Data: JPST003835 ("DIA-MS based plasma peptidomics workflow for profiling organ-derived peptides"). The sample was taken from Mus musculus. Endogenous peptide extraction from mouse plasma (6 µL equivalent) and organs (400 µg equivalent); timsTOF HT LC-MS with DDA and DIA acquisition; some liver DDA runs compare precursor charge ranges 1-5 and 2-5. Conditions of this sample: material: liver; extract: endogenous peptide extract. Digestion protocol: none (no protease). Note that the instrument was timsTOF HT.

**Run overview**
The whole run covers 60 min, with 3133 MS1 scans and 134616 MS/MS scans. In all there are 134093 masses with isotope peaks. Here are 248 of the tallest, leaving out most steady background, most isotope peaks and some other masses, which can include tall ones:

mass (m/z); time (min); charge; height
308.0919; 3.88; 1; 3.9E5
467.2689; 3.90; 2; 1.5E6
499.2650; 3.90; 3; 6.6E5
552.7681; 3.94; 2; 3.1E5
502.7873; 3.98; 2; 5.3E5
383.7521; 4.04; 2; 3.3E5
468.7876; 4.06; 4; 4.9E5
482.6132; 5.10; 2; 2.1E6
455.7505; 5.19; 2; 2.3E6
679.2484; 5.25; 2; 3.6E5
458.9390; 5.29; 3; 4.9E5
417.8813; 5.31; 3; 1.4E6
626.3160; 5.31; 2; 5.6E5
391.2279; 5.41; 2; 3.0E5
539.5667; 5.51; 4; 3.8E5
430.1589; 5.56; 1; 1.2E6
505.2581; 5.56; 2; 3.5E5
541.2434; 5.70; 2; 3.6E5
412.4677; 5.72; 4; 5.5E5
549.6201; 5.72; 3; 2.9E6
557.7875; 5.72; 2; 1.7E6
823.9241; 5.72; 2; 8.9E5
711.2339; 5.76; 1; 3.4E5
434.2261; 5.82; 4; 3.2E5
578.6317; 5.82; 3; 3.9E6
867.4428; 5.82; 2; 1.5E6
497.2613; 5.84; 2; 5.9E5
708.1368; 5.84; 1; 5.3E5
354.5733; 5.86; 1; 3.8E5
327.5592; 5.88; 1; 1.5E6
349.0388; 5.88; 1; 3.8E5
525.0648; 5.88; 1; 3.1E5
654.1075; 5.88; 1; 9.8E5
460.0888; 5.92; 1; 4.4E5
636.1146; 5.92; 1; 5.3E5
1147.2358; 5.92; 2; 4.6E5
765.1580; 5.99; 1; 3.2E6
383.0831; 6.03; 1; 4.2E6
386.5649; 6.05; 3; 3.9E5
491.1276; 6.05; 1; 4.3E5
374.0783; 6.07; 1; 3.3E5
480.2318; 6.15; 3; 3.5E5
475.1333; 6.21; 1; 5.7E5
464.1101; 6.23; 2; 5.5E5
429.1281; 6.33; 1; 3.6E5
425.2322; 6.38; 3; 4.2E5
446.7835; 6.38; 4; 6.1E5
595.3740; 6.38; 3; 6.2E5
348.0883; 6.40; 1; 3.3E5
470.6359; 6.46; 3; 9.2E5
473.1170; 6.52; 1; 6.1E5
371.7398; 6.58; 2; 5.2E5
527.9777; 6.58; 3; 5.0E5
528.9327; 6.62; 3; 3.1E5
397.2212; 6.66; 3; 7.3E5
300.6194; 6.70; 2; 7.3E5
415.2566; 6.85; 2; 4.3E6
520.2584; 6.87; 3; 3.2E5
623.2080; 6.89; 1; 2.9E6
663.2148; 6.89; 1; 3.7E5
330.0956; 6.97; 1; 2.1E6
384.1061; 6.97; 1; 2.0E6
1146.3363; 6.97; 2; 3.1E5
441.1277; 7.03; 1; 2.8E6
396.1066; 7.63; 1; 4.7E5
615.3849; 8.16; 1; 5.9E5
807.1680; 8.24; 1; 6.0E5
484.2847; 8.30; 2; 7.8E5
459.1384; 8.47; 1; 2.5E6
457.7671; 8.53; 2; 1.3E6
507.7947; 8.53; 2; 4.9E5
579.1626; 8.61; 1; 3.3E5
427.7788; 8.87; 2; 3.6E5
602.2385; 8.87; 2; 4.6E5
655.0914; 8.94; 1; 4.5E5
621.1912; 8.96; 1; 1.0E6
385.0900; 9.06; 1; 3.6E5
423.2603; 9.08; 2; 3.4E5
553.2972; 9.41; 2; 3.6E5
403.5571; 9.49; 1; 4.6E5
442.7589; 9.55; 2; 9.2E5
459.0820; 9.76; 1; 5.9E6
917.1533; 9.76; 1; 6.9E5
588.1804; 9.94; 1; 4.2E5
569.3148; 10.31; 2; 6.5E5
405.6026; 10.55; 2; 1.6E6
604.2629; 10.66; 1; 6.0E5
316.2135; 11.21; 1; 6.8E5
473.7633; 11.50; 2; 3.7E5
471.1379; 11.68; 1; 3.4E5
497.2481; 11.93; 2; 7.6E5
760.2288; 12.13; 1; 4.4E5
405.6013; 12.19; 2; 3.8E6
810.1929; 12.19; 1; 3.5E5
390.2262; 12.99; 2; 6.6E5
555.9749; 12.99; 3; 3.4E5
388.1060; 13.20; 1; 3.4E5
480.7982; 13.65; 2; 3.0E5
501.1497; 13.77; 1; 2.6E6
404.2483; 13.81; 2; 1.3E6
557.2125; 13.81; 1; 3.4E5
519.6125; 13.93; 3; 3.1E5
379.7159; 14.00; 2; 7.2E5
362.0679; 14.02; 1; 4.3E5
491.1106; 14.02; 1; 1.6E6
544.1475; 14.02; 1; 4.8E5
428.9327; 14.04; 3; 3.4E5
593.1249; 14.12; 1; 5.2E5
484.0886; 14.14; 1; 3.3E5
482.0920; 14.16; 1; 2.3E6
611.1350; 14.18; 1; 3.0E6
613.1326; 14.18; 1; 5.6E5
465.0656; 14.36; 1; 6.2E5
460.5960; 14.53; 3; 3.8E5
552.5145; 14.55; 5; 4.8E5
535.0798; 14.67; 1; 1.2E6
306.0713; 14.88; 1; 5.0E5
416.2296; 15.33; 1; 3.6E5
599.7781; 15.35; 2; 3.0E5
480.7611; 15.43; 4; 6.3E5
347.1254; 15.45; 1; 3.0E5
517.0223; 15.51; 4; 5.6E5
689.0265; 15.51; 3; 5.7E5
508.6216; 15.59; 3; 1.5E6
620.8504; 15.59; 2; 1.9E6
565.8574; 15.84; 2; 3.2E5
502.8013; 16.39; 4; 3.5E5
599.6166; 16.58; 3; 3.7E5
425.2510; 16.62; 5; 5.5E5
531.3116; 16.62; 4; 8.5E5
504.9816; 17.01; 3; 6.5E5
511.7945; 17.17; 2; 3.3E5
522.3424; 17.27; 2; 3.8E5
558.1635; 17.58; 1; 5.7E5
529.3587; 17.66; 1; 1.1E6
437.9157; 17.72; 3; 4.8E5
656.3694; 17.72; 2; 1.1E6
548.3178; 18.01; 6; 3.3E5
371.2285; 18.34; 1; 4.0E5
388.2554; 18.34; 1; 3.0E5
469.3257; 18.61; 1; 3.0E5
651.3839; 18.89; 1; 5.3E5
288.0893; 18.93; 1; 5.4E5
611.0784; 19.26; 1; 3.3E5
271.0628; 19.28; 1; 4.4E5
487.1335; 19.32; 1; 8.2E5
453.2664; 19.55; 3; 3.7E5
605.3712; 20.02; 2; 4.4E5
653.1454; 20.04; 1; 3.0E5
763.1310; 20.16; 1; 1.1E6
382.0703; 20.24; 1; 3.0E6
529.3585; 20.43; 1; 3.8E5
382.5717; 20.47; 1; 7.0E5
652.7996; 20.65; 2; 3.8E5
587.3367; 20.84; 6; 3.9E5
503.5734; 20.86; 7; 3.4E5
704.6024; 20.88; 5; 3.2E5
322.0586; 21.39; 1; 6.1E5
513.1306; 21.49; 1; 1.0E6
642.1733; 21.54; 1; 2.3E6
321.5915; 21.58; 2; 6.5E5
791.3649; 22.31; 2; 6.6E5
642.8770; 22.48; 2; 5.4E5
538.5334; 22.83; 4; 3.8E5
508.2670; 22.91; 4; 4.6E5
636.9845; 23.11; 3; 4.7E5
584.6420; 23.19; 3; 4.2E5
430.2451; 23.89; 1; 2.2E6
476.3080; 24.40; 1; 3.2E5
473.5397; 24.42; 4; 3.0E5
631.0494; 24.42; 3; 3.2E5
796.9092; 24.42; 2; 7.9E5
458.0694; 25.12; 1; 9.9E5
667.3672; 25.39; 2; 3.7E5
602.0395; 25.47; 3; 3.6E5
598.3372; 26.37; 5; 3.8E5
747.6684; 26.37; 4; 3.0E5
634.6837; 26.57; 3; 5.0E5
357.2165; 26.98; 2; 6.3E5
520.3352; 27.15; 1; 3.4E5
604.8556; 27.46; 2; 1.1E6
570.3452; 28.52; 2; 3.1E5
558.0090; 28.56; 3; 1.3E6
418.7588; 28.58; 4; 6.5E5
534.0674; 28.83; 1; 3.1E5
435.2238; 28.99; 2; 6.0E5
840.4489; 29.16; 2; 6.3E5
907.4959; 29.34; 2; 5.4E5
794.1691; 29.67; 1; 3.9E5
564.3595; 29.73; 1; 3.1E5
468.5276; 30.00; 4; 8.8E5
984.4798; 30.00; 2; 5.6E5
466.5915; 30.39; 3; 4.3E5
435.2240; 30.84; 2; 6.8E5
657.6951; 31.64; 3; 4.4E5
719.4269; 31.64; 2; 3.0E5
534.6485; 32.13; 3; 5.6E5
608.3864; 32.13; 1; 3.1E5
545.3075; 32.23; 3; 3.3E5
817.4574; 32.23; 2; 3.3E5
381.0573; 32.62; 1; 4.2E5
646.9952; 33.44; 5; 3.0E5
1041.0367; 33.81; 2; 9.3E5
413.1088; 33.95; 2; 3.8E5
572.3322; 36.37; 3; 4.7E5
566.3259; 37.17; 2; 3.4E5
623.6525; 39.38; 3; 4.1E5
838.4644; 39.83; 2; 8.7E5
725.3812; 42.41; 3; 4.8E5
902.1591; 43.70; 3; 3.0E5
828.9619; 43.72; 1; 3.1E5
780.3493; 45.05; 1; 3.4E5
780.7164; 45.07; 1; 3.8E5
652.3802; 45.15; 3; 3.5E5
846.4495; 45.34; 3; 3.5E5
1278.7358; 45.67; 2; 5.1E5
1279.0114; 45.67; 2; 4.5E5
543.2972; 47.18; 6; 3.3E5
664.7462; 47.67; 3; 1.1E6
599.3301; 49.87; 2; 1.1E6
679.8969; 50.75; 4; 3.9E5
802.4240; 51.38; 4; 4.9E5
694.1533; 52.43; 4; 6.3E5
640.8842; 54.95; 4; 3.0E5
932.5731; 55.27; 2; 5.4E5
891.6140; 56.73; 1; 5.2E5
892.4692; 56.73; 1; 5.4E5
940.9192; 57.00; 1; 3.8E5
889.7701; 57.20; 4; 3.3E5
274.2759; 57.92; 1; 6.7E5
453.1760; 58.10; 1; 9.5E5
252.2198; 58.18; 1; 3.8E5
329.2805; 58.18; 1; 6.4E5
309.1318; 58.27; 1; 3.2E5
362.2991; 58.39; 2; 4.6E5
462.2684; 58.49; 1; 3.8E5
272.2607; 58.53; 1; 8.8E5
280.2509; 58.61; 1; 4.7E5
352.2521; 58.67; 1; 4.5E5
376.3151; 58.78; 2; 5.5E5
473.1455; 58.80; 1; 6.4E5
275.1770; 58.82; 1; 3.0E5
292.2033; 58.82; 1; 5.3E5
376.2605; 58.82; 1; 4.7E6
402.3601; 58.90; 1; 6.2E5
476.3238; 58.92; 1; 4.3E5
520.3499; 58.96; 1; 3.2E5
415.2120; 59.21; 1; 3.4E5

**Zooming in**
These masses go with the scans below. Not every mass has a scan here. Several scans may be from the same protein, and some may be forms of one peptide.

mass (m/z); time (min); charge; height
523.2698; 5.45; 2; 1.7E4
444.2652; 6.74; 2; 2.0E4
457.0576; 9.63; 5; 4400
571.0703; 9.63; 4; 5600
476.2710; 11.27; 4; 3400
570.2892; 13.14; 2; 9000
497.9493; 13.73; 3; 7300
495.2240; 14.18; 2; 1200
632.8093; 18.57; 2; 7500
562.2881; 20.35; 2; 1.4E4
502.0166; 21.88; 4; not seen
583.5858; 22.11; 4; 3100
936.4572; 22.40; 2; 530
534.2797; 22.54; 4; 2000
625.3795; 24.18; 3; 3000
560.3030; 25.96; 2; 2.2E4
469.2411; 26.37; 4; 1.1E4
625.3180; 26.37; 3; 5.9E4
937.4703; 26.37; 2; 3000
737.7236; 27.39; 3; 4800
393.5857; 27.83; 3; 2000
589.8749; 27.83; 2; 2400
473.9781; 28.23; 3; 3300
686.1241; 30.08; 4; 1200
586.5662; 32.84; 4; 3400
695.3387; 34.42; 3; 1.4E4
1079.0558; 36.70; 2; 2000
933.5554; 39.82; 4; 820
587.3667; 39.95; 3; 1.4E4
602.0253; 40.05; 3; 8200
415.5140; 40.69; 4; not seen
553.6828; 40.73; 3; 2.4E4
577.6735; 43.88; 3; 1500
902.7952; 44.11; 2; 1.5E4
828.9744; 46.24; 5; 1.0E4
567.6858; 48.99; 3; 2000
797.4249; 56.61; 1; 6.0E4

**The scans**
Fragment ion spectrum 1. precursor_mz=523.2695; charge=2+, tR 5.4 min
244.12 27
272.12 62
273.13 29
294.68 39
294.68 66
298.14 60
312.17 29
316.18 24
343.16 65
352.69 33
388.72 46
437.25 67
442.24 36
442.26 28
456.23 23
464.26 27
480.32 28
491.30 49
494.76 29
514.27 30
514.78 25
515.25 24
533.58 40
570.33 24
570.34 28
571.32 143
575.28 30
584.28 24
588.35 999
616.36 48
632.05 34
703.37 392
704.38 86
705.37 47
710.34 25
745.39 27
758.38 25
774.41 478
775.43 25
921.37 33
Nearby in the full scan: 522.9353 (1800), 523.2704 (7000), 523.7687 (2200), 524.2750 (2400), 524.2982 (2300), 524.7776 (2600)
Matched peaks: y4 (491.30) | y5 (588.35) | y5 2+ (294.68) | y6 (703.37) | y7 (774.41) | y8 2+ (437.25) | y9 2+ (494.76) | b3 (272.12) | b4 (343.16) | y5-H2O (570.34) | y5-NH3 (571.32) | a3 (244.12) | precursor-H2O 2+ (514.27) | int PSRT (442.24)
Sequence: GDVADPSRTK
How sure: 0.99
Other candidates: -

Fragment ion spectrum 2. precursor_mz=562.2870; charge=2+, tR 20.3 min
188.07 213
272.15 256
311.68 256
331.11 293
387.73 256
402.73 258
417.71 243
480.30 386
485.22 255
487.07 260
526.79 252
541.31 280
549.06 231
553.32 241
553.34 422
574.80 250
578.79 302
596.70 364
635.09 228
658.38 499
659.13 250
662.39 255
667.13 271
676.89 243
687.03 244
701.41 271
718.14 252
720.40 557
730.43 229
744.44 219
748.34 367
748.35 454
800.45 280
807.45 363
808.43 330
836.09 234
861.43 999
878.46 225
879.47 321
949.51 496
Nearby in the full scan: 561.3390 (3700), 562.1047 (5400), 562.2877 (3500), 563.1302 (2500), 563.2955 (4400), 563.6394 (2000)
Matched peaks: y6 (720.40) | y8 (878.46) | y9 (949.51) | b8 (748.35) | b9 (861.43)
Sequence: SSAASSKELLM
How sure: 0.99
Other candidates: -

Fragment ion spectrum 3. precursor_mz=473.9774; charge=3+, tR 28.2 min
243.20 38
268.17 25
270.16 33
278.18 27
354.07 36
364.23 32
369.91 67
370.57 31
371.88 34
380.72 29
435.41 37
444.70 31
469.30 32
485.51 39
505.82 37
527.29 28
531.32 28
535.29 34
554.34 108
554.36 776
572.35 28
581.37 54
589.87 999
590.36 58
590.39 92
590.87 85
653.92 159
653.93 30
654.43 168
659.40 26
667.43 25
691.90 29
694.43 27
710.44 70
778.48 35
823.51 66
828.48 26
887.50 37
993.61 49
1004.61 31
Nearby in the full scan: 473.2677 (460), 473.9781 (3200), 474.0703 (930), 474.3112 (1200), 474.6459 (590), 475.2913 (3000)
Matched peaks: y6 2+ (364.23) | y9 2+ (505.82) | y10 2+ (554.36) | y10 3+ (369.91) | y11 2+ (589.87) | y12 2+ (653.92) | y6-NH3 (710.44) | y7-NH3 (823.51) | y9-NH3 (993.61) | y11-NH3 2+ (581.37) | int PGI (268.17)
Sequence: LKAPGIIPRISVR
How sure: 0.90
Other candidates: -

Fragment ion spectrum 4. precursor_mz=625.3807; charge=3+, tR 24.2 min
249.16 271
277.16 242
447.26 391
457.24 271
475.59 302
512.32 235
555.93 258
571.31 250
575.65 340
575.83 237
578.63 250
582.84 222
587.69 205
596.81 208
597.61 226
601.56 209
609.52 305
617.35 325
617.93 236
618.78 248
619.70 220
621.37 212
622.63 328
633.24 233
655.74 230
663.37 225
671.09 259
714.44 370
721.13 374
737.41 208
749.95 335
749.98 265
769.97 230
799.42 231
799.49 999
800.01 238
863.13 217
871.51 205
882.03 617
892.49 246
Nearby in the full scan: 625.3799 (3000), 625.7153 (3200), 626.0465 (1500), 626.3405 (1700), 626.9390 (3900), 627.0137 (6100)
Matched peaks: y13 2+ (714.44) | y14 2+ (749.95) | y15 2+ (799.49) | b2 (277.16) | b4 (447.26) | a2 (249.16) | precursor-NH3 3+ (619.70)
Sequence: IYVAIGQKRSTVAQLVK
How sure: 0.60
Other candidates: another sequence or form (confidence 0.40)

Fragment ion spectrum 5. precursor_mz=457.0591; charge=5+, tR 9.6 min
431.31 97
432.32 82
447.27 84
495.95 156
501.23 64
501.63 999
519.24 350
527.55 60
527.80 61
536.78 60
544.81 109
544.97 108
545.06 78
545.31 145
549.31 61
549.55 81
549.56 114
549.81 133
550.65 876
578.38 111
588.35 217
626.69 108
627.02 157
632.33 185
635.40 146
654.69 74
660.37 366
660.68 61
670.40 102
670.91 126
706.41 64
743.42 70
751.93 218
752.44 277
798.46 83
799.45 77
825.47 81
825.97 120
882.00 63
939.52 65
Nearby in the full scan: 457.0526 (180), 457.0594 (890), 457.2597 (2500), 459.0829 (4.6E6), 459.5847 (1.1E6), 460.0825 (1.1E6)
Matched peaks: y3 (431.31) | y4 (578.38) | y5 (635.40) | y6 (798.46) | y10 2+ (670.40) | y10 3+ (447.27) | y11 2+ (751.93) | y11 3+ (501.63) | y12 2+ (825.47) | y12 3+ (550.65) | y13 2+ (882.00) | y13 3+ (588.35) | y14 2+ (939.52) | y14 3+ (626.69) | y15 3+ (660.37) | b5 (519.24) | b6 (632.33) | y11-NH3 2+ (743.42) | b5-H2O (501.23) | y14 3+ 13C (627.02) | y10 2+ 13C (670.91) | y11 2+ 13C (752.44) | y12 2+ 13C (825.97)
Sequence: SSKTDLFYERKKYGFKKR
How sure: 0.99
Other candidates: -

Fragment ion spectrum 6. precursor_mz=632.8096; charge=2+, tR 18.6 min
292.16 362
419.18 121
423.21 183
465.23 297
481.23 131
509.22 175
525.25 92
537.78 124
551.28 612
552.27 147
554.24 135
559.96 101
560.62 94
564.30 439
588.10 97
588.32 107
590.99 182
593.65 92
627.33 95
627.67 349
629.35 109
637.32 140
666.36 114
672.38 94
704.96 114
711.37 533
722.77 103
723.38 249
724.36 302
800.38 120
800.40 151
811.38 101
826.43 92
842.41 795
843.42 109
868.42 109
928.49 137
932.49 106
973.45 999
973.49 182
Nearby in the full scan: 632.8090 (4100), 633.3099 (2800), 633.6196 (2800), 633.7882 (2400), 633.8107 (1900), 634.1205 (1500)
Matched peaks: y5 (465.23) | y6 (564.30) | y7 (711.37) | y8 (842.41) | y9 (973.45) | y10 2+ (551.28) | b2 (292.16) | b3 (423.21) | b4 (554.24) | b6 (800.38) | b7 (928.49) | int MMFV (509.22)
Sequence: YKMMFVKSSGS
How sure: 0.99
Other candidates: -

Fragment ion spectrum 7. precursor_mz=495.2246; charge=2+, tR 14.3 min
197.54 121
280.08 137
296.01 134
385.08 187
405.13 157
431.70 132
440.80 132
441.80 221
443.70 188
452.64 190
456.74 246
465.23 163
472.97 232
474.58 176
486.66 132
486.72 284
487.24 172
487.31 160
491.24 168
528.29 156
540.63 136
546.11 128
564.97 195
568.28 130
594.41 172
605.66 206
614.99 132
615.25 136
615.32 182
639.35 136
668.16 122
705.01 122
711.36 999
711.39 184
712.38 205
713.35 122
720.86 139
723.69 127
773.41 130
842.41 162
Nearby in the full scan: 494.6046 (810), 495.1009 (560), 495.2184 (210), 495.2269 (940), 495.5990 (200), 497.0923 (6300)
Compared with scan 6, the neutral mass is about 275.17 Da lighter. Recurring here: scan 6's y5, y7 and y8.
Matched peaks: y5 (465.23) | y7 (711.36) | y8 (842.41)
Sequence: M(+15.99)MFVKSSGS
How sure: 0.80
Other candidates: MM(+15.99)FVKSSGS (confidence 0.10)

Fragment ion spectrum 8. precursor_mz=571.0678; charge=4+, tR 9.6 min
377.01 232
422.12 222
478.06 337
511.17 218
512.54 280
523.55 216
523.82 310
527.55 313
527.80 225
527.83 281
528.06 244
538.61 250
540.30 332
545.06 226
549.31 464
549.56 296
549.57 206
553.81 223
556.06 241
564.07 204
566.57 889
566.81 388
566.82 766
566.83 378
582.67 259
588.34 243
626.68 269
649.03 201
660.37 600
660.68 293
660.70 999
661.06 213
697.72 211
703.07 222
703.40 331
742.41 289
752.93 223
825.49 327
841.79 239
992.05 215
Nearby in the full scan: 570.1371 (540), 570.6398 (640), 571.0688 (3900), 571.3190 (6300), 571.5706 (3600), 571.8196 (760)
Same neutral mass as scan 5, in a different charge state and at about the same time. Recurring here: that scan's y13 3+, y14 3+ and y15 3+.
Matched peaks: y8 2+ (527.83) | y13 3+ (588.34) | y14 3+ (626.68) | y15 3+ (660.37) | y16 3+ (703.07) | y17 4+ (549.31) | b12 2+ (742.41) | precursor-H2O 4+ (566.57) | precursor-NH3 4+ (566.81) | y17 4+ 13C (549.56) | y17 4+ 13C (549.57) | precursor-H2O 4+ 13C (566.82) | y15 3+ 13C (660.70) | y16 3+ 13C (703.40)
Sequence: SSKTDLFYERKKYGFKKR
How sure: 0.90
Other candidates: -

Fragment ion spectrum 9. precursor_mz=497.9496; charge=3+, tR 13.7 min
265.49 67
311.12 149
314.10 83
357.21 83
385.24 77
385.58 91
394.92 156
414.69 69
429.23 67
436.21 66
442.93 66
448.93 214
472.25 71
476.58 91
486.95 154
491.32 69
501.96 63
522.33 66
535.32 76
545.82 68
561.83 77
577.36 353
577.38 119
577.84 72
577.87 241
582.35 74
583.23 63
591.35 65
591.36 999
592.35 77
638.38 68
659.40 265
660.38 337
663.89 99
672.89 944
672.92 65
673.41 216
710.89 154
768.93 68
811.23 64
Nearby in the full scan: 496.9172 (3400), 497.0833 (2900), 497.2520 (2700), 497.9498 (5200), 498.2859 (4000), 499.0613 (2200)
Matched peaks: y2 (311.12) | y10 2+ (660.38) | y11 2+ (710.89) | b10 2+ (591.36) | b11 2+ (672.89) | b10-H2O 2+ (582.35) | b11-H2O 2+ (663.89)
Sequence: ATEKRVRNLLYE
How sure: 0.90
Other candidates: -

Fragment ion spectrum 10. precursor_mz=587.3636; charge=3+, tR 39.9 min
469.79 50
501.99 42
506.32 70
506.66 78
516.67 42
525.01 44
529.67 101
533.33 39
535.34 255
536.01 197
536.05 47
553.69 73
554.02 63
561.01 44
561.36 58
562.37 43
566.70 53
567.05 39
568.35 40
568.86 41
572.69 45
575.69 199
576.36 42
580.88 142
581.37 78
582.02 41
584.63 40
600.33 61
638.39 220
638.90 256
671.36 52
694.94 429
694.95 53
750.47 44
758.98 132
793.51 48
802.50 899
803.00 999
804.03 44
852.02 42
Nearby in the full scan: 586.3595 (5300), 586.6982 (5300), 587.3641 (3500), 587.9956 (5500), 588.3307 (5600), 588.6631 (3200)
Matched peaks: y9 2+ (580.88) | y10 2+ (638.39) | y11 2+ (694.94) | y12 2+ (758.98) | y13 2+ (802.50) | y14 2+ (852.02) | b6 (600.33) | y12-NH3 2+ (750.47) | precursor-H2O 3+ (581.37) | y10 2+ 13C (638.90) | y13 2+ 13C (803.00)
Sequence: GVSKLDILYRRLLLT
How sure: 0.90
Other candidates: -

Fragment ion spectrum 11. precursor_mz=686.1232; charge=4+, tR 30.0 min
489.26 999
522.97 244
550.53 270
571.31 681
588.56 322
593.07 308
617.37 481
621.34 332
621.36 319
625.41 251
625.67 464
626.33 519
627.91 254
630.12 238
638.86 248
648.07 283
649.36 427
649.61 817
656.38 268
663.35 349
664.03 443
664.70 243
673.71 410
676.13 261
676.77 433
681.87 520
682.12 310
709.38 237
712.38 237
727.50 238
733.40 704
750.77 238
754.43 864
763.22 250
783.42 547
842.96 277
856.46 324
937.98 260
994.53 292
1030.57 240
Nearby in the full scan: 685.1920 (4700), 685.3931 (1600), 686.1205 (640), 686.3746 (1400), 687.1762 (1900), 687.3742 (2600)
Matched peaks: y5 (617.37) | y6 (754.43) | y8 (1030.57) | y10 2+ (638.86) | b13 2+ (733.40) | b13 3+ (489.26) | b15 2+ (856.46) | b15 3+ (571.31) | b16 2+ (937.98) | b16 3+ (625.67) | b17 2+ (994.53) | b17 3+ (663.35) | precursor-NH3 4+ (681.87) | precursor-NH3 4+ 13C (682.12)
Sequence: LRRPPGREAYPGDVFYLHSRLLE
How sure: 0.60
Other candidates: another sequence or form (confidence 0.40)

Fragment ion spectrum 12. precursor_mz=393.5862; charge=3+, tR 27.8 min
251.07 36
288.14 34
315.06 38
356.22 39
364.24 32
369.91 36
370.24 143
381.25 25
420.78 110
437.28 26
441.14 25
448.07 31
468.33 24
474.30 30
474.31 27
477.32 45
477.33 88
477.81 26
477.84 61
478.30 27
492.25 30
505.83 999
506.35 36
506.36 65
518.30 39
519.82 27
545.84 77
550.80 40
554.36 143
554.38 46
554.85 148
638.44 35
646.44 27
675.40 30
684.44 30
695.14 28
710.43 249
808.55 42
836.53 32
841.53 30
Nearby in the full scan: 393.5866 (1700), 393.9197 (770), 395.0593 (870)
Relative to scan 3, this peptide measures about 241.17 Da lighter. Shared peaks include scan 3's y6 2+, y9 2+, y10 2+ and y10 3+.
Matched peaks: y4 (474.31) | y6 2+ (364.24) | y7 2+ (420.78) | y8 2+ (477.32) | y9 2+ (505.83) | y10 2+ (554.36) | y10 3+ (369.91) | y6-NH3 (710.43) | y10-NH3 2+ (545.84) | int PGII (381.25) | y10 2+ 13C (554.85)
Sequence: APGIIPRISVR
How sure: 0.99
Other candidates: -

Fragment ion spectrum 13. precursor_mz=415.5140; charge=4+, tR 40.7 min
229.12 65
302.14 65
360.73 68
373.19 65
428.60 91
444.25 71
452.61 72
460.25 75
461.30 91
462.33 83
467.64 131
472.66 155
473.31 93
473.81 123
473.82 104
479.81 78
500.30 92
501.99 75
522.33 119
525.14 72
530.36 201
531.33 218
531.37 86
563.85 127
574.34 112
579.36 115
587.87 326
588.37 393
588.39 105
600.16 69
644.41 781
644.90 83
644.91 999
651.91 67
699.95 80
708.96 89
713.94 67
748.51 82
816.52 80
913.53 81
Relative to scan 10, this peptide measures about 101.04 Da lighter. Moved by the same mass, divided by the ion's charge: scan 10's y9 2+ to 530.36 (y8 2+ here), y10 2+ to 587.87 (y9 2+ here), y11 2+ to 644.41 (y10 2+ here).
Matched peaks: y7 2+ (473.81) | y8 2+ (530.36) | y9 2+ (587.87) | y10 2+ (644.41) | y6-NH3 (816.52) | y9-NH3 2+ (579.36) | y11-NH3 2+ (699.95) | int SKLD (444.25) | y9 2+ 13C (588.37) | y10 2+ 13C (644.91)
Sequence: GVSKLDILYRRLLL
How sure: 0.90
Other candidates: -

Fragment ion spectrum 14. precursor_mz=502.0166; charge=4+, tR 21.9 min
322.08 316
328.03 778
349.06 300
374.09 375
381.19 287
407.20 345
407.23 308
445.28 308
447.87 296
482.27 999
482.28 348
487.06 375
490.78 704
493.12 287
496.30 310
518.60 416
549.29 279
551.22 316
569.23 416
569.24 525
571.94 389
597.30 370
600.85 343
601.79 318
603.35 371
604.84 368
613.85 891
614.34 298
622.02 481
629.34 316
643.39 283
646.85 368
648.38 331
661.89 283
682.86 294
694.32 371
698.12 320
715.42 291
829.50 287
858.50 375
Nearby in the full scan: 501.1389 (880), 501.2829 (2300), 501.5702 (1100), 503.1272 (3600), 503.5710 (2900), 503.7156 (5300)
Matched peaks: y4 (482.27) | y5 (597.30) | y9 2+ (490.78) | y11 2+ (613.85) | b5 (569.23) | y11-H2O 2+ (604.84) | y12-NH3 2+ (661.89) | b5-H2O (551.22) | b7-H2O 2+ (381.19)
Sequence: EHSQSPLFVGKVVDPTHK
How sure: 0.90
Other candidates: -

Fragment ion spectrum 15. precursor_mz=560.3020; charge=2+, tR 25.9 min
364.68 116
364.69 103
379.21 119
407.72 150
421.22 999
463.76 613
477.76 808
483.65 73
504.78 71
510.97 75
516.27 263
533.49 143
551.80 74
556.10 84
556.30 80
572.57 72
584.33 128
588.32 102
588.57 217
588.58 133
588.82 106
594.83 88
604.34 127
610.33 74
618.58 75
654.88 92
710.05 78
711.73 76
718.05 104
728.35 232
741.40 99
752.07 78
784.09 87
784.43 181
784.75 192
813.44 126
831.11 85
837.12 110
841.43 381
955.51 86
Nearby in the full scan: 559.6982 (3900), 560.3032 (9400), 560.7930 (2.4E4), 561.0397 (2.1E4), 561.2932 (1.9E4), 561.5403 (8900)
Matched peaks: y5 (604.34) | y6 (741.40) | b3 (379.21) | b4 (516.27) | b6 (728.35) | b6 2+ (364.68) | b7 (841.43) | b7 2+ (421.22) | b8 2+ (477.76) | a7 (813.44)
Sequence: (+42.01)-AKHHPDLIF
How sure: 0.99
Other candidates: -

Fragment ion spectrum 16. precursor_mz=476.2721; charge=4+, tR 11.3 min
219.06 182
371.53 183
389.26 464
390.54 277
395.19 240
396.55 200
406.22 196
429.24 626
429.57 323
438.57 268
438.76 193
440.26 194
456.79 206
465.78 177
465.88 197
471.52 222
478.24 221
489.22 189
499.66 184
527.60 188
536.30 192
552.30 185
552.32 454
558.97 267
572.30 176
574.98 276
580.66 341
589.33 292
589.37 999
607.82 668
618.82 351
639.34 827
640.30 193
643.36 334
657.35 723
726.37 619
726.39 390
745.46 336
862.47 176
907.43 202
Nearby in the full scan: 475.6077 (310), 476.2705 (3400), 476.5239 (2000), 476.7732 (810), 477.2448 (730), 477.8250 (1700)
Matched peaks: y5 (589.37) | y7 (745.46) | b10 2+ (607.82) | b11 2+ (657.35) | b11 3+ (438.57)
Sequence: AHNRHYKHLGVLSTLR
How sure: 0.90
Other candidates: -

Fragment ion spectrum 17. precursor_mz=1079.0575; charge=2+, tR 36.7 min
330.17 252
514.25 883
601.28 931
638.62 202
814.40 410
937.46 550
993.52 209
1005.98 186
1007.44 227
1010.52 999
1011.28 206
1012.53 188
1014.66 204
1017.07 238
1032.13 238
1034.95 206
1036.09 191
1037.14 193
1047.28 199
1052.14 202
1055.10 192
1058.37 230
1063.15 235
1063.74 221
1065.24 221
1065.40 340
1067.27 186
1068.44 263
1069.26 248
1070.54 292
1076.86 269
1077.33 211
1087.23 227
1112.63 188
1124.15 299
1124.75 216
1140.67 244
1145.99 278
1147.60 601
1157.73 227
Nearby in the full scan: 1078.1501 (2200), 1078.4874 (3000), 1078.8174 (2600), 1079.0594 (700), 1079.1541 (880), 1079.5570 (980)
Matched peaks: y3 (330.17) | y5 (514.25) | y6 (601.28) | y8 (814.40) | y10 (1010.52) | b9 (937.46) | b11 (1147.60) | b20 2+ (1012.53) | precursor-NH3 2+ (1070.54)
Sequence: HVMVNGPTTPIPVNVSPSPVD
How sure: 0.90
Other candidates: -

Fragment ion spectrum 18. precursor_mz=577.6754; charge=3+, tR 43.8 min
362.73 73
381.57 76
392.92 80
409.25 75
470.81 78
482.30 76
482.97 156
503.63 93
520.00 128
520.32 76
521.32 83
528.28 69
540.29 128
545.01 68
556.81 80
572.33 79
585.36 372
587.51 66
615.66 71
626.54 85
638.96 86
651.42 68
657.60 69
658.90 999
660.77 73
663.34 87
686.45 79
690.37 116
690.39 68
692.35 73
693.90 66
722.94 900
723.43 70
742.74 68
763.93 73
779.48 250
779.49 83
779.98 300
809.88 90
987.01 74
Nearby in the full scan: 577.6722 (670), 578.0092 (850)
Matched peaks: y9 2+ (470.81) | y11 2+ (585.36) | y12 2+ (658.90) | y13 2+ (722.94) | y13 3+ (482.30) | y14 2+ (779.49) | y14 3+ (520.00) | b5 (690.37)
Sequence: (+42.01)-MLKFQTVRGGLRLLG
How sure: 0.90
Other candidates: -

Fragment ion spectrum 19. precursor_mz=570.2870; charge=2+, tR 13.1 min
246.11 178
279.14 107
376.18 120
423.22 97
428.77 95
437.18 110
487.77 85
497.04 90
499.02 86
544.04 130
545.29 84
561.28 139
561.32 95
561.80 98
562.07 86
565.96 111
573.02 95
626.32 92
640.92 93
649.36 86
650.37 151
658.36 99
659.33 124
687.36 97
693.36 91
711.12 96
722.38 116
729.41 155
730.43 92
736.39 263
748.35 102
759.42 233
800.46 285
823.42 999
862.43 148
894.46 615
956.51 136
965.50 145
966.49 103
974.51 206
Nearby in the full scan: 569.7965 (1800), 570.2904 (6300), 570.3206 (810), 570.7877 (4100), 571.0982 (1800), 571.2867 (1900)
Compared with scan 2, this peptide measures about 16.00 Da heavier. Recurring here: scan 2's b8. Moved by the same mass: scan 2's y6 to 736.39, y8 to 894.46, y9 to 965.50.
Matched peaks: y2 (279.14) | y5 (649.36) | y6 (736.39) | y7 (823.42) | y8 (894.46) | y9 (965.50) | b3 (246.11) | b8 (748.35) | b10 (974.51) | b10 2+ (487.77) | y7-CH4SO (759.42) | b10-H2O (956.51) | precursor-H2O 2+ (561.28)
Sequence: SSAASSKELLM(+15.99)
How sure: 0.99
Other candidates: -

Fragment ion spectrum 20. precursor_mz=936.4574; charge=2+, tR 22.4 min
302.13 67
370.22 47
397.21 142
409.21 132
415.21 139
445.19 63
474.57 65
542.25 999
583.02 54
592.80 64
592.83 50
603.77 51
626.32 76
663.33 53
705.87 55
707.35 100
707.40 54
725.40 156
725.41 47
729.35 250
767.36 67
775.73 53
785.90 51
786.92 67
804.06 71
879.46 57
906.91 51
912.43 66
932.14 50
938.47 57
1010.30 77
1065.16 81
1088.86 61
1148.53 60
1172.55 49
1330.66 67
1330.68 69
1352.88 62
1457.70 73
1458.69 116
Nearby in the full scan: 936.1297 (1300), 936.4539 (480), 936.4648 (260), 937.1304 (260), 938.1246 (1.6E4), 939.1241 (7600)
Matched peaks: y4 (445.19) | y5 (542.25) | y7 (767.36) | y14 (1457.70) | y14 2+ (729.35) | y15 2+ (785.90) | b3 (302.13) | b4 (415.21) | b7 (725.40) | b9 (879.46) | b13 (1330.68) | b4-H2O (397.21) | b12-H2O 2+ (592.80) | b14-NH3 2+ (705.87) | int PPVD (409.21)
Sequence: EATLPGRPGPEPQPPVDD
How sure: 0.90
Other candidates: -

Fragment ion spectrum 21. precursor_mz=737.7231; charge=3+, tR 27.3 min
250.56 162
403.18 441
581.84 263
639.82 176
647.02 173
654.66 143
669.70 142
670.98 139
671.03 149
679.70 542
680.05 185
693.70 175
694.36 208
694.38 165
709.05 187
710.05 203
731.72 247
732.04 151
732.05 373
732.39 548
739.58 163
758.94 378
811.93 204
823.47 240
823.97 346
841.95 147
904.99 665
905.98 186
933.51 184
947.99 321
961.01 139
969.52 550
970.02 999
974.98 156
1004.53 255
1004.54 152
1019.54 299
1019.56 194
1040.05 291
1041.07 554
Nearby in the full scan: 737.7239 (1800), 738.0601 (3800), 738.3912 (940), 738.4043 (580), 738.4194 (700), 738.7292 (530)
Matched peaks: y10 2+ (581.84) | y13 2+ (758.94) | y14 2+ (823.47) | y15 2+ (904.99) | y16 2+ (969.52) | y17 3+ (679.70) | b4 (403.18) | b11 2+ (639.82) | b16 2+ (947.99) | b17 2+ (1004.53) | b18 2+ (1040.05) | y16-NH3 2+ (961.01) | precursor-H2O 3+ (731.72) | precursor-NH3 3+ (732.04) | precursor-H2O 3+ 13C (732.05) | precursor-H2O 3+ 13C2 (732.39) | y14 2+ 13C (823.97) | y16 2+ 13C (970.02)
Sequence: SSVEYEPKEKTFDKILIAN
How sure: 0.99
Other candidates: -

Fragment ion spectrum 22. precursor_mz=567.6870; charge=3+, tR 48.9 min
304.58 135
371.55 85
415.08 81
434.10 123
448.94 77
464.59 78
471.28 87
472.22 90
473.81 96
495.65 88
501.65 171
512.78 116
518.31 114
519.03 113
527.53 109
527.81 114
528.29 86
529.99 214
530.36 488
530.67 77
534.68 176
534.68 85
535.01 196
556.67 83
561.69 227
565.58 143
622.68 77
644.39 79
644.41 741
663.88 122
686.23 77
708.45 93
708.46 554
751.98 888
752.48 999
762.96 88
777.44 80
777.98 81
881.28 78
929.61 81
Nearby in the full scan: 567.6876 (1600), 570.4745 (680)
Compared with scan 13, this peptide measures about 42.01 Da heavier. Shared peaks include that scan's y7 2+, y8 2+ and y10 2+.
Matched peaks: y7 2+ (473.81) | y8 2+ (530.36) | y10 2+ (644.41) | y11 2+ (708.46) | y12 2+ (751.98) | y12 3+ (501.65) | y13 3+ (534.68) | y7-NH3 (929.61) | b11-NH3 2+ (663.88) | precursor-H2O 3+ (561.69) | y13 3+ 13C (535.01) | y12 2+ 13C (752.48)
Sequence: (+42.01)-GVSKLDILYRRLLL
How sure: 0.90
Other candidates: -

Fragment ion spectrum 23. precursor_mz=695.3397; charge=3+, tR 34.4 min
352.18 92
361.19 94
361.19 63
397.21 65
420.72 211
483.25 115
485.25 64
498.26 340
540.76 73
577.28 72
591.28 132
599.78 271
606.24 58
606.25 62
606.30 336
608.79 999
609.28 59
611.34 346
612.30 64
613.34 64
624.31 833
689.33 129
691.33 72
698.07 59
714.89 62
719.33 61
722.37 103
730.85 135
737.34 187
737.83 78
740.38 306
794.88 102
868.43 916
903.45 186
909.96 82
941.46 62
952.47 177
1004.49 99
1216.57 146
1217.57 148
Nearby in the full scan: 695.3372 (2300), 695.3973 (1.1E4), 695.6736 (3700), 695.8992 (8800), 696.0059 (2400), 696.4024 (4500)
Matched peaks: y3 (397.21) | y4 (498.26) | y5 (611.34) | y6 (740.38) | y7 (903.45) | y8 (1004.49) | y10 (1216.57) | y10 2+ (608.79) | y12 2+ (730.85) | b7 (624.31) | b8 2+ (361.19) | b9 (868.43) | b10 2+ (483.25) | b11 2+ (540.76) | b12 2+ (591.28) | b14 2+ (737.34) | y6-H2O (722.37) | y10-H2O 2+ (599.78) | b7-H2O (606.30) | b8-H2O 2+ (352.18) | precursor-H2O 3+ (689.33) | y10 13C (1217.57)
Sequence: GSGHVSVPFPDTYEITKSY
How sure: 0.99
Other candidates: -

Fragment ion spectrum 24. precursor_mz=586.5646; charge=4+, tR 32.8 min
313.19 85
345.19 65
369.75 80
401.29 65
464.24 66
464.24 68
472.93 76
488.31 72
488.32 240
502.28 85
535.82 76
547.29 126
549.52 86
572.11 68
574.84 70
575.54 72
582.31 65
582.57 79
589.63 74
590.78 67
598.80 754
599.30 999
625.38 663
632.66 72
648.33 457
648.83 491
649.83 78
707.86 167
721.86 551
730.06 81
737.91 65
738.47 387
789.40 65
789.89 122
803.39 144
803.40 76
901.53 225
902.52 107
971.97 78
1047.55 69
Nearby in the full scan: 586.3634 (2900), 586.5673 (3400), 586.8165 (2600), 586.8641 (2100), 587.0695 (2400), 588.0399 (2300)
Matched peaks: y3 (401.29) | y4 (488.31) | y5 (625.38) | y5 2+ (313.19) | y6 (738.47) | y7 (901.53) | y12 3+ (472.93) | b8 2+ (464.24) | b11 2+ (598.80) | b12 2+ (648.33) | b13 2+ (721.86) | b14 2+ (803.39) | b17 2+ (971.97) | precursor-NH3 4+ (582.31) | b11 2+ 13C (599.30) | b12 2+ 13C (648.83)
Sequence: RPPGREAYPGDVFYLHSRLL
How sure: 0.90
Other candidates: -

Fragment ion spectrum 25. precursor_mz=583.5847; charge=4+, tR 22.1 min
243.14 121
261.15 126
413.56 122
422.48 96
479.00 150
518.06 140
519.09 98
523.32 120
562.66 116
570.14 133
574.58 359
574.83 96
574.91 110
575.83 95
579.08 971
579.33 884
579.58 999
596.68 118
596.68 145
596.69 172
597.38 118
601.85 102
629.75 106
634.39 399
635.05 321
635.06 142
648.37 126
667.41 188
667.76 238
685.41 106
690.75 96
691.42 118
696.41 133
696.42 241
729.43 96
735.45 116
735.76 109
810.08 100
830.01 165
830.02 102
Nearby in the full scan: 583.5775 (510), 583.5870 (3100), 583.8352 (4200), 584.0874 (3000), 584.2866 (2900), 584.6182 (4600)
Matched peaks: y2 (261.15) | y10 2+ (601.85) | y14 2+ (830.01) | y15 3+ (596.69) | y16 3+ (634.39) | y17 3+ (667.41) | y18 3+ (696.42) | b17 3+ (648.37) | precursor-H2O 4+ (579.08) | precursor-NH3 4+ (579.33) | precursor-NH3 4+ 13C (579.58)
Sequence: EDSVIEKSLKSLKDKNKKLE
How sure: 0.90
Other candidates: -

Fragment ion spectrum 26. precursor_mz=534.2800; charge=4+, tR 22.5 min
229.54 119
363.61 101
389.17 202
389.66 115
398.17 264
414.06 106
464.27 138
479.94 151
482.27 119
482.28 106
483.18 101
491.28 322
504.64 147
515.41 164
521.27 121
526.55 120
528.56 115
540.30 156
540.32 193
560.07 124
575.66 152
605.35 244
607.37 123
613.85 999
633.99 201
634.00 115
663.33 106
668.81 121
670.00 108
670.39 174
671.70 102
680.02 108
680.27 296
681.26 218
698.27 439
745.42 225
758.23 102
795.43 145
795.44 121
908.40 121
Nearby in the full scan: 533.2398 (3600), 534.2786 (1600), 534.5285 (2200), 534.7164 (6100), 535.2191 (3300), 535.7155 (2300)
Against scan 14, the neutral mass is about 129.05 Da heavier. The peaks in common include scan 14's y4 and y11 2+. Shifted by that mass: that scan's b5 to 698.27 (b6 here).
Matched peaks: y4 (482.27) | y7 (795.43) | y10 2+ (540.32) | y11 2+ (613.85) | y12 2+ (670.39) | b4 (483.18) | b6 (698.27) | b7 2+ (398.17) | b8 (908.40) | b18 3+ (663.33) | y4-H2O (464.27) | y11-NH3 2+ (605.35) | b6-H2O (680.27) | b6-NH3 (681.26) | b7-H2O 2+ (389.17) | b7-NH3 2+ (389.66)
Sequence: EEHSQSPLFVGKVVDPTHK
How sure: 0.90
Other candidates: -

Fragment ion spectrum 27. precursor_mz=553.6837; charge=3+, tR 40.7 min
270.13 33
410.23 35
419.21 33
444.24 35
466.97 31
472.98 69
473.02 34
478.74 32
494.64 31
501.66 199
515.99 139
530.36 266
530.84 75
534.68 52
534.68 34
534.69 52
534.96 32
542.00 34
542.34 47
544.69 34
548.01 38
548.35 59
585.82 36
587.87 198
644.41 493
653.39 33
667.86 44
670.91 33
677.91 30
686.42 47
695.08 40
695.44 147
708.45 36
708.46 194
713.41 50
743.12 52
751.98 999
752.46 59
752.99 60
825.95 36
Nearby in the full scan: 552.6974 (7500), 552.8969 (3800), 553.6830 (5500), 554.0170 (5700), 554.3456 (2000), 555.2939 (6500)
Same neutral mass as scan 13, in a different charge state and at about the same time. Recurring here: scan 13's y8 2+, y9 2+ and y10 2+.
Matched peaks: y8 2+ (530.36) | y9 2+ (587.87) | y10 2+ (644.41) | y11 2+ (708.46) | y12 2+ (751.98) | y12 3+ (501.66) | y13 3+ (534.68) | b7 (713.41) | precursor-NH3 3+ (548.01) | int SKLD (444.24)
Sequence: GVSKLDILYRRLLL
How sure: 0.90
Other candidates: -

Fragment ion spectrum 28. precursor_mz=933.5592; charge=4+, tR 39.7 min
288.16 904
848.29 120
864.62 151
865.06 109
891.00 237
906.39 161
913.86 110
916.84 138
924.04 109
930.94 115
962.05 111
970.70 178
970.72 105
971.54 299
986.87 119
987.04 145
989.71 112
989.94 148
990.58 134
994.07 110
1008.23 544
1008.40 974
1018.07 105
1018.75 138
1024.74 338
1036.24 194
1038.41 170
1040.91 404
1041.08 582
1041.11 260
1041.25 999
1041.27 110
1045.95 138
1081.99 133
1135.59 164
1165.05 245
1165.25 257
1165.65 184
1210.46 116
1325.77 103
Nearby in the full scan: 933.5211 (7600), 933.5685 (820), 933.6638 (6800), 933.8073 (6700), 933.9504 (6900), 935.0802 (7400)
Matched peaks: -
Sequence: no confident match

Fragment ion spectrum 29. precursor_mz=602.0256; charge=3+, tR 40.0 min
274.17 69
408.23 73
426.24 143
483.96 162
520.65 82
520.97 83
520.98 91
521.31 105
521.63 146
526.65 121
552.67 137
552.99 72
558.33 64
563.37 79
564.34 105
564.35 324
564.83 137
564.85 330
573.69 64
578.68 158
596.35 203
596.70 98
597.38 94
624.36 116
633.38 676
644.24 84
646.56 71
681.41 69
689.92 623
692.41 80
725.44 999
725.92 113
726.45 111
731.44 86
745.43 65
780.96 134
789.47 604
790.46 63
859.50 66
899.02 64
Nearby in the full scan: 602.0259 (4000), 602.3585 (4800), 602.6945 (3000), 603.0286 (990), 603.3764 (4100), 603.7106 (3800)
Matched peaks: y11 2+ (564.85) | y12 2+ (633.38) | y13 2+ (689.92) | y14 2+ (725.44) | y14 3+ (483.96) | y15 2+ (789.47) | y15 3+ (526.65) | y16 3+ (564.35) | b4 (426.24) | y13-NH3 2+ (681.41) | y15-NH3 2+ (780.96) | b4-H2O (408.23) | b5-H2O (521.31) | precursor-NH3 3+ (596.35)
Sequence: (+42.01)-ALQALHSSGVGLRRILA
How sure: 0.90
Other candidates: -

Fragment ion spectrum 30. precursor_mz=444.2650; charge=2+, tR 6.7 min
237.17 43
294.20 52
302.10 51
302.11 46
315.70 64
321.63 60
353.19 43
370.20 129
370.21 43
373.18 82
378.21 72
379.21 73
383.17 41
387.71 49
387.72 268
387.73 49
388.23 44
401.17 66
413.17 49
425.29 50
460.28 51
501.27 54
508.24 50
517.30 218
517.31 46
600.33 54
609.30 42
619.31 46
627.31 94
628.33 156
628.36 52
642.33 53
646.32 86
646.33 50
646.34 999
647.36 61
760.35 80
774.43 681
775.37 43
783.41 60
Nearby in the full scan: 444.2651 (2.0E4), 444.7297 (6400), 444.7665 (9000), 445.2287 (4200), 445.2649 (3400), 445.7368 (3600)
Matched peaks: y4 (460.28) | y5 (517.30) | y6 (646.34) | y7 (774.43) | y7 2+ (387.72) | y6-H2O (628.33) | y7-NH3 2+ (379.21) | int EGD (302.10)
Sequence: IKEGDVVK
How sure: 0.85
Other candidates: IKEKEQL (confidence 0.10)

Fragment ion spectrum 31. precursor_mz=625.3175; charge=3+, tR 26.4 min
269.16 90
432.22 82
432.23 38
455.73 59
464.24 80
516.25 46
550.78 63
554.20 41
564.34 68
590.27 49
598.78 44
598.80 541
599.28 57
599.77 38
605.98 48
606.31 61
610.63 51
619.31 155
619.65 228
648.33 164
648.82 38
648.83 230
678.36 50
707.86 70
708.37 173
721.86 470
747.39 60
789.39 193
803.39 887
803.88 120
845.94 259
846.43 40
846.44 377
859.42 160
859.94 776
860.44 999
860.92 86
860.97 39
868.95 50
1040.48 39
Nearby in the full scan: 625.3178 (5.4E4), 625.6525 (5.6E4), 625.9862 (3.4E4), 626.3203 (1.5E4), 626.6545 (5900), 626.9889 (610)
Against scan 24, the neutral mass is about 469.30 Da lighter. The peaks in common include that scan's b8 2+, b11 2+, b12 2+, b13 2+ and b14 2+. Moved by the same mass: that scan's y6 to 269.16 (y2 here), y7 to 432.22 (y3 here).
Matched peaks: y2 (269.16) | y3 (432.22) | y5 (678.36) | y15 2+ (859.42) | b5 (564.34) | b8 2+ (464.24) | b11 2+ (598.80) | b12 2+ (648.33) | b13 2+ (721.86) | b14 2+ (803.39) | b15 2+ (859.94) | b7-NH3 (747.39) | b8-NH3 2+ (455.73) | b11-NH3 2+ (590.27) | precursor-H2O 3+ (619.31) | precursor-NH3 3+ (619.65) | b12 2+ 13C (648.83) | b15 2+ 13C (860.44)
Sequence: RPPGREAYPGDVFYLH
How sure: 0.99
Other candidates: -

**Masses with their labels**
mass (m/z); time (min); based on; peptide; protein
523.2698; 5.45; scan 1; GDVADPSRTK; Pc
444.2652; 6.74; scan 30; IKEGDVVK; Atp5f1a
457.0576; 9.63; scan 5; SSKTDLFYERKKYGFKKR; Phf5a
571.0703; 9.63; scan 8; SSKTDLFYERKKYGFKKR; Phf5a
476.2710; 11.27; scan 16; AHNRHYKHLGVLSTLR; Slc25a16
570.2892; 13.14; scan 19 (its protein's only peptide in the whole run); SSAASSKELLM(+15.99); Tsfm (rests on one peptide)
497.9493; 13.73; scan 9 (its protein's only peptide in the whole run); ATEKRVRNLLYE; Sars2 (rests on one peptide)
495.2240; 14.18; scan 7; M(+15.99)MFVKSSGS (site uncertain); Smap
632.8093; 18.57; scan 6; YKMMFVKSSGS; Smap
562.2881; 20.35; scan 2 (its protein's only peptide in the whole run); SSAASSKELLM; Tsfm (rests on one peptide)
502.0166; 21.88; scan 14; EHSQSPLFVGKVVDPTHK; Serpina1e
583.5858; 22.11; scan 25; EDSVIEKSLKSLKDKNKKLE; Letm1
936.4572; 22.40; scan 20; EATLPGRPGPEPQPPVDD; Letm1
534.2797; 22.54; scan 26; EEHSQSPLFVGKVVDPTHK; Serpina1e
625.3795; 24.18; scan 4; IYVAIGQKRSTVAQLVK (uncertain); Atp5f1a, if the peptide is right
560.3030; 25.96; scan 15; (+42.01)-AKHHPDLIF; Phf5a
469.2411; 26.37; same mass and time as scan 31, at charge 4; RPPGREAYPGDVFYLH; Atp5f1a
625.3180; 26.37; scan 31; RPPGREAYPGDVFYLH; Atp5f1a
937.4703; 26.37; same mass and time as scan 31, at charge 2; RPPGREAYPGDVFYLH; Atp5f1a
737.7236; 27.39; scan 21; SSVEYEPKEKTFDKILIAN; Pcca
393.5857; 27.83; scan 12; APGIIPRISVR; Atp5f1a
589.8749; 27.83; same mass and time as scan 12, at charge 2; APGIIPRISVR; Atp5f1a
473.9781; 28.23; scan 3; LKAPGIIPRISVR; Atp5f1a
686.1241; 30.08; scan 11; LRRPPGREAYPGDVFYLHSRLLE (uncertain); Atp5f1a, if the peptide is right
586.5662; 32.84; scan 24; RPPGREAYPGDVFYLHSRLL; Atp5f1a
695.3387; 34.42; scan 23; GSGHVSVPFPDTYEITKSY; Spcs3
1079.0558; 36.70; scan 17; HVMVNGPTTPIPVNVSPSPVD; Pc
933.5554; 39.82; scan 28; no label; -
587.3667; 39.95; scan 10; GVSKLDILYRRLLLT; Abhd18
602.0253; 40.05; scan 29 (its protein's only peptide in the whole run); (+42.01)-ALQALHSSGVGLRRILA; Tamm41 (rests on one peptide)
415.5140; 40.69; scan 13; GVSKLDILYRRLLL; Abhd18
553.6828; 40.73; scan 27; GVSKLDILYRRLLL; Abhd18
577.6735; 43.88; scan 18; (+42.01)-MLKFQTVRGGLRLLG; Pc
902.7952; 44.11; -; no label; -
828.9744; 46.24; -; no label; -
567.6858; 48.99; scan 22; (+42.01)-GVSKLDILYRRLLL; Abhd18
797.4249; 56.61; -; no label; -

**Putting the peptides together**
- Scans 1, 17 and 18: 3 peptides of Pyruvate carboxylase, mitochondrial (Pc, Q05920). These scans cover residues 1-15, 506-526 and 708-717 of its 1178 residues.
- Scans 3, 12, 24, 30 and 31: 5 peptides of ATP synthase F(1) complex subunit alpha, mitochondrial (Atp5f1a, Q03265). These scans cover residues 125-132, 174-186 and 330-349 of its 553 residues. Scans 4 and 11 may belong here too.
- Scans 5, 8 and 15: 2 peptides of PHD finger-like domain-containing protein 5A (Phf5a, P83870). These scans cover residues 2-10 and 93-110 of its 110 residues.
- Scans 6 and 7: 2 peptides of Small acidic protein (Smap, Q9R0P4). These scans cover residues 171-181 of its 181 residues.
- Scans 10, 13, 22 and 27: 2 peptides of Protein ABHD18 (Abhd18, Q8C1A9). These scans cover residues 2-16 of its 464 residues.
- Scans 14 and 26: 2 peptides of Alpha-1-antitrypsin 1-5 (Serpina1e, Q00898). These scans cover residues 395-413 of its 413 residues.
- Scans 20 and 25: 2 peptides of Mitochondrial proton/calcium exchanger protein (Letm1, Q9Z2I0). These scans cover residues 115-134 and 499-516 of its 738 residues.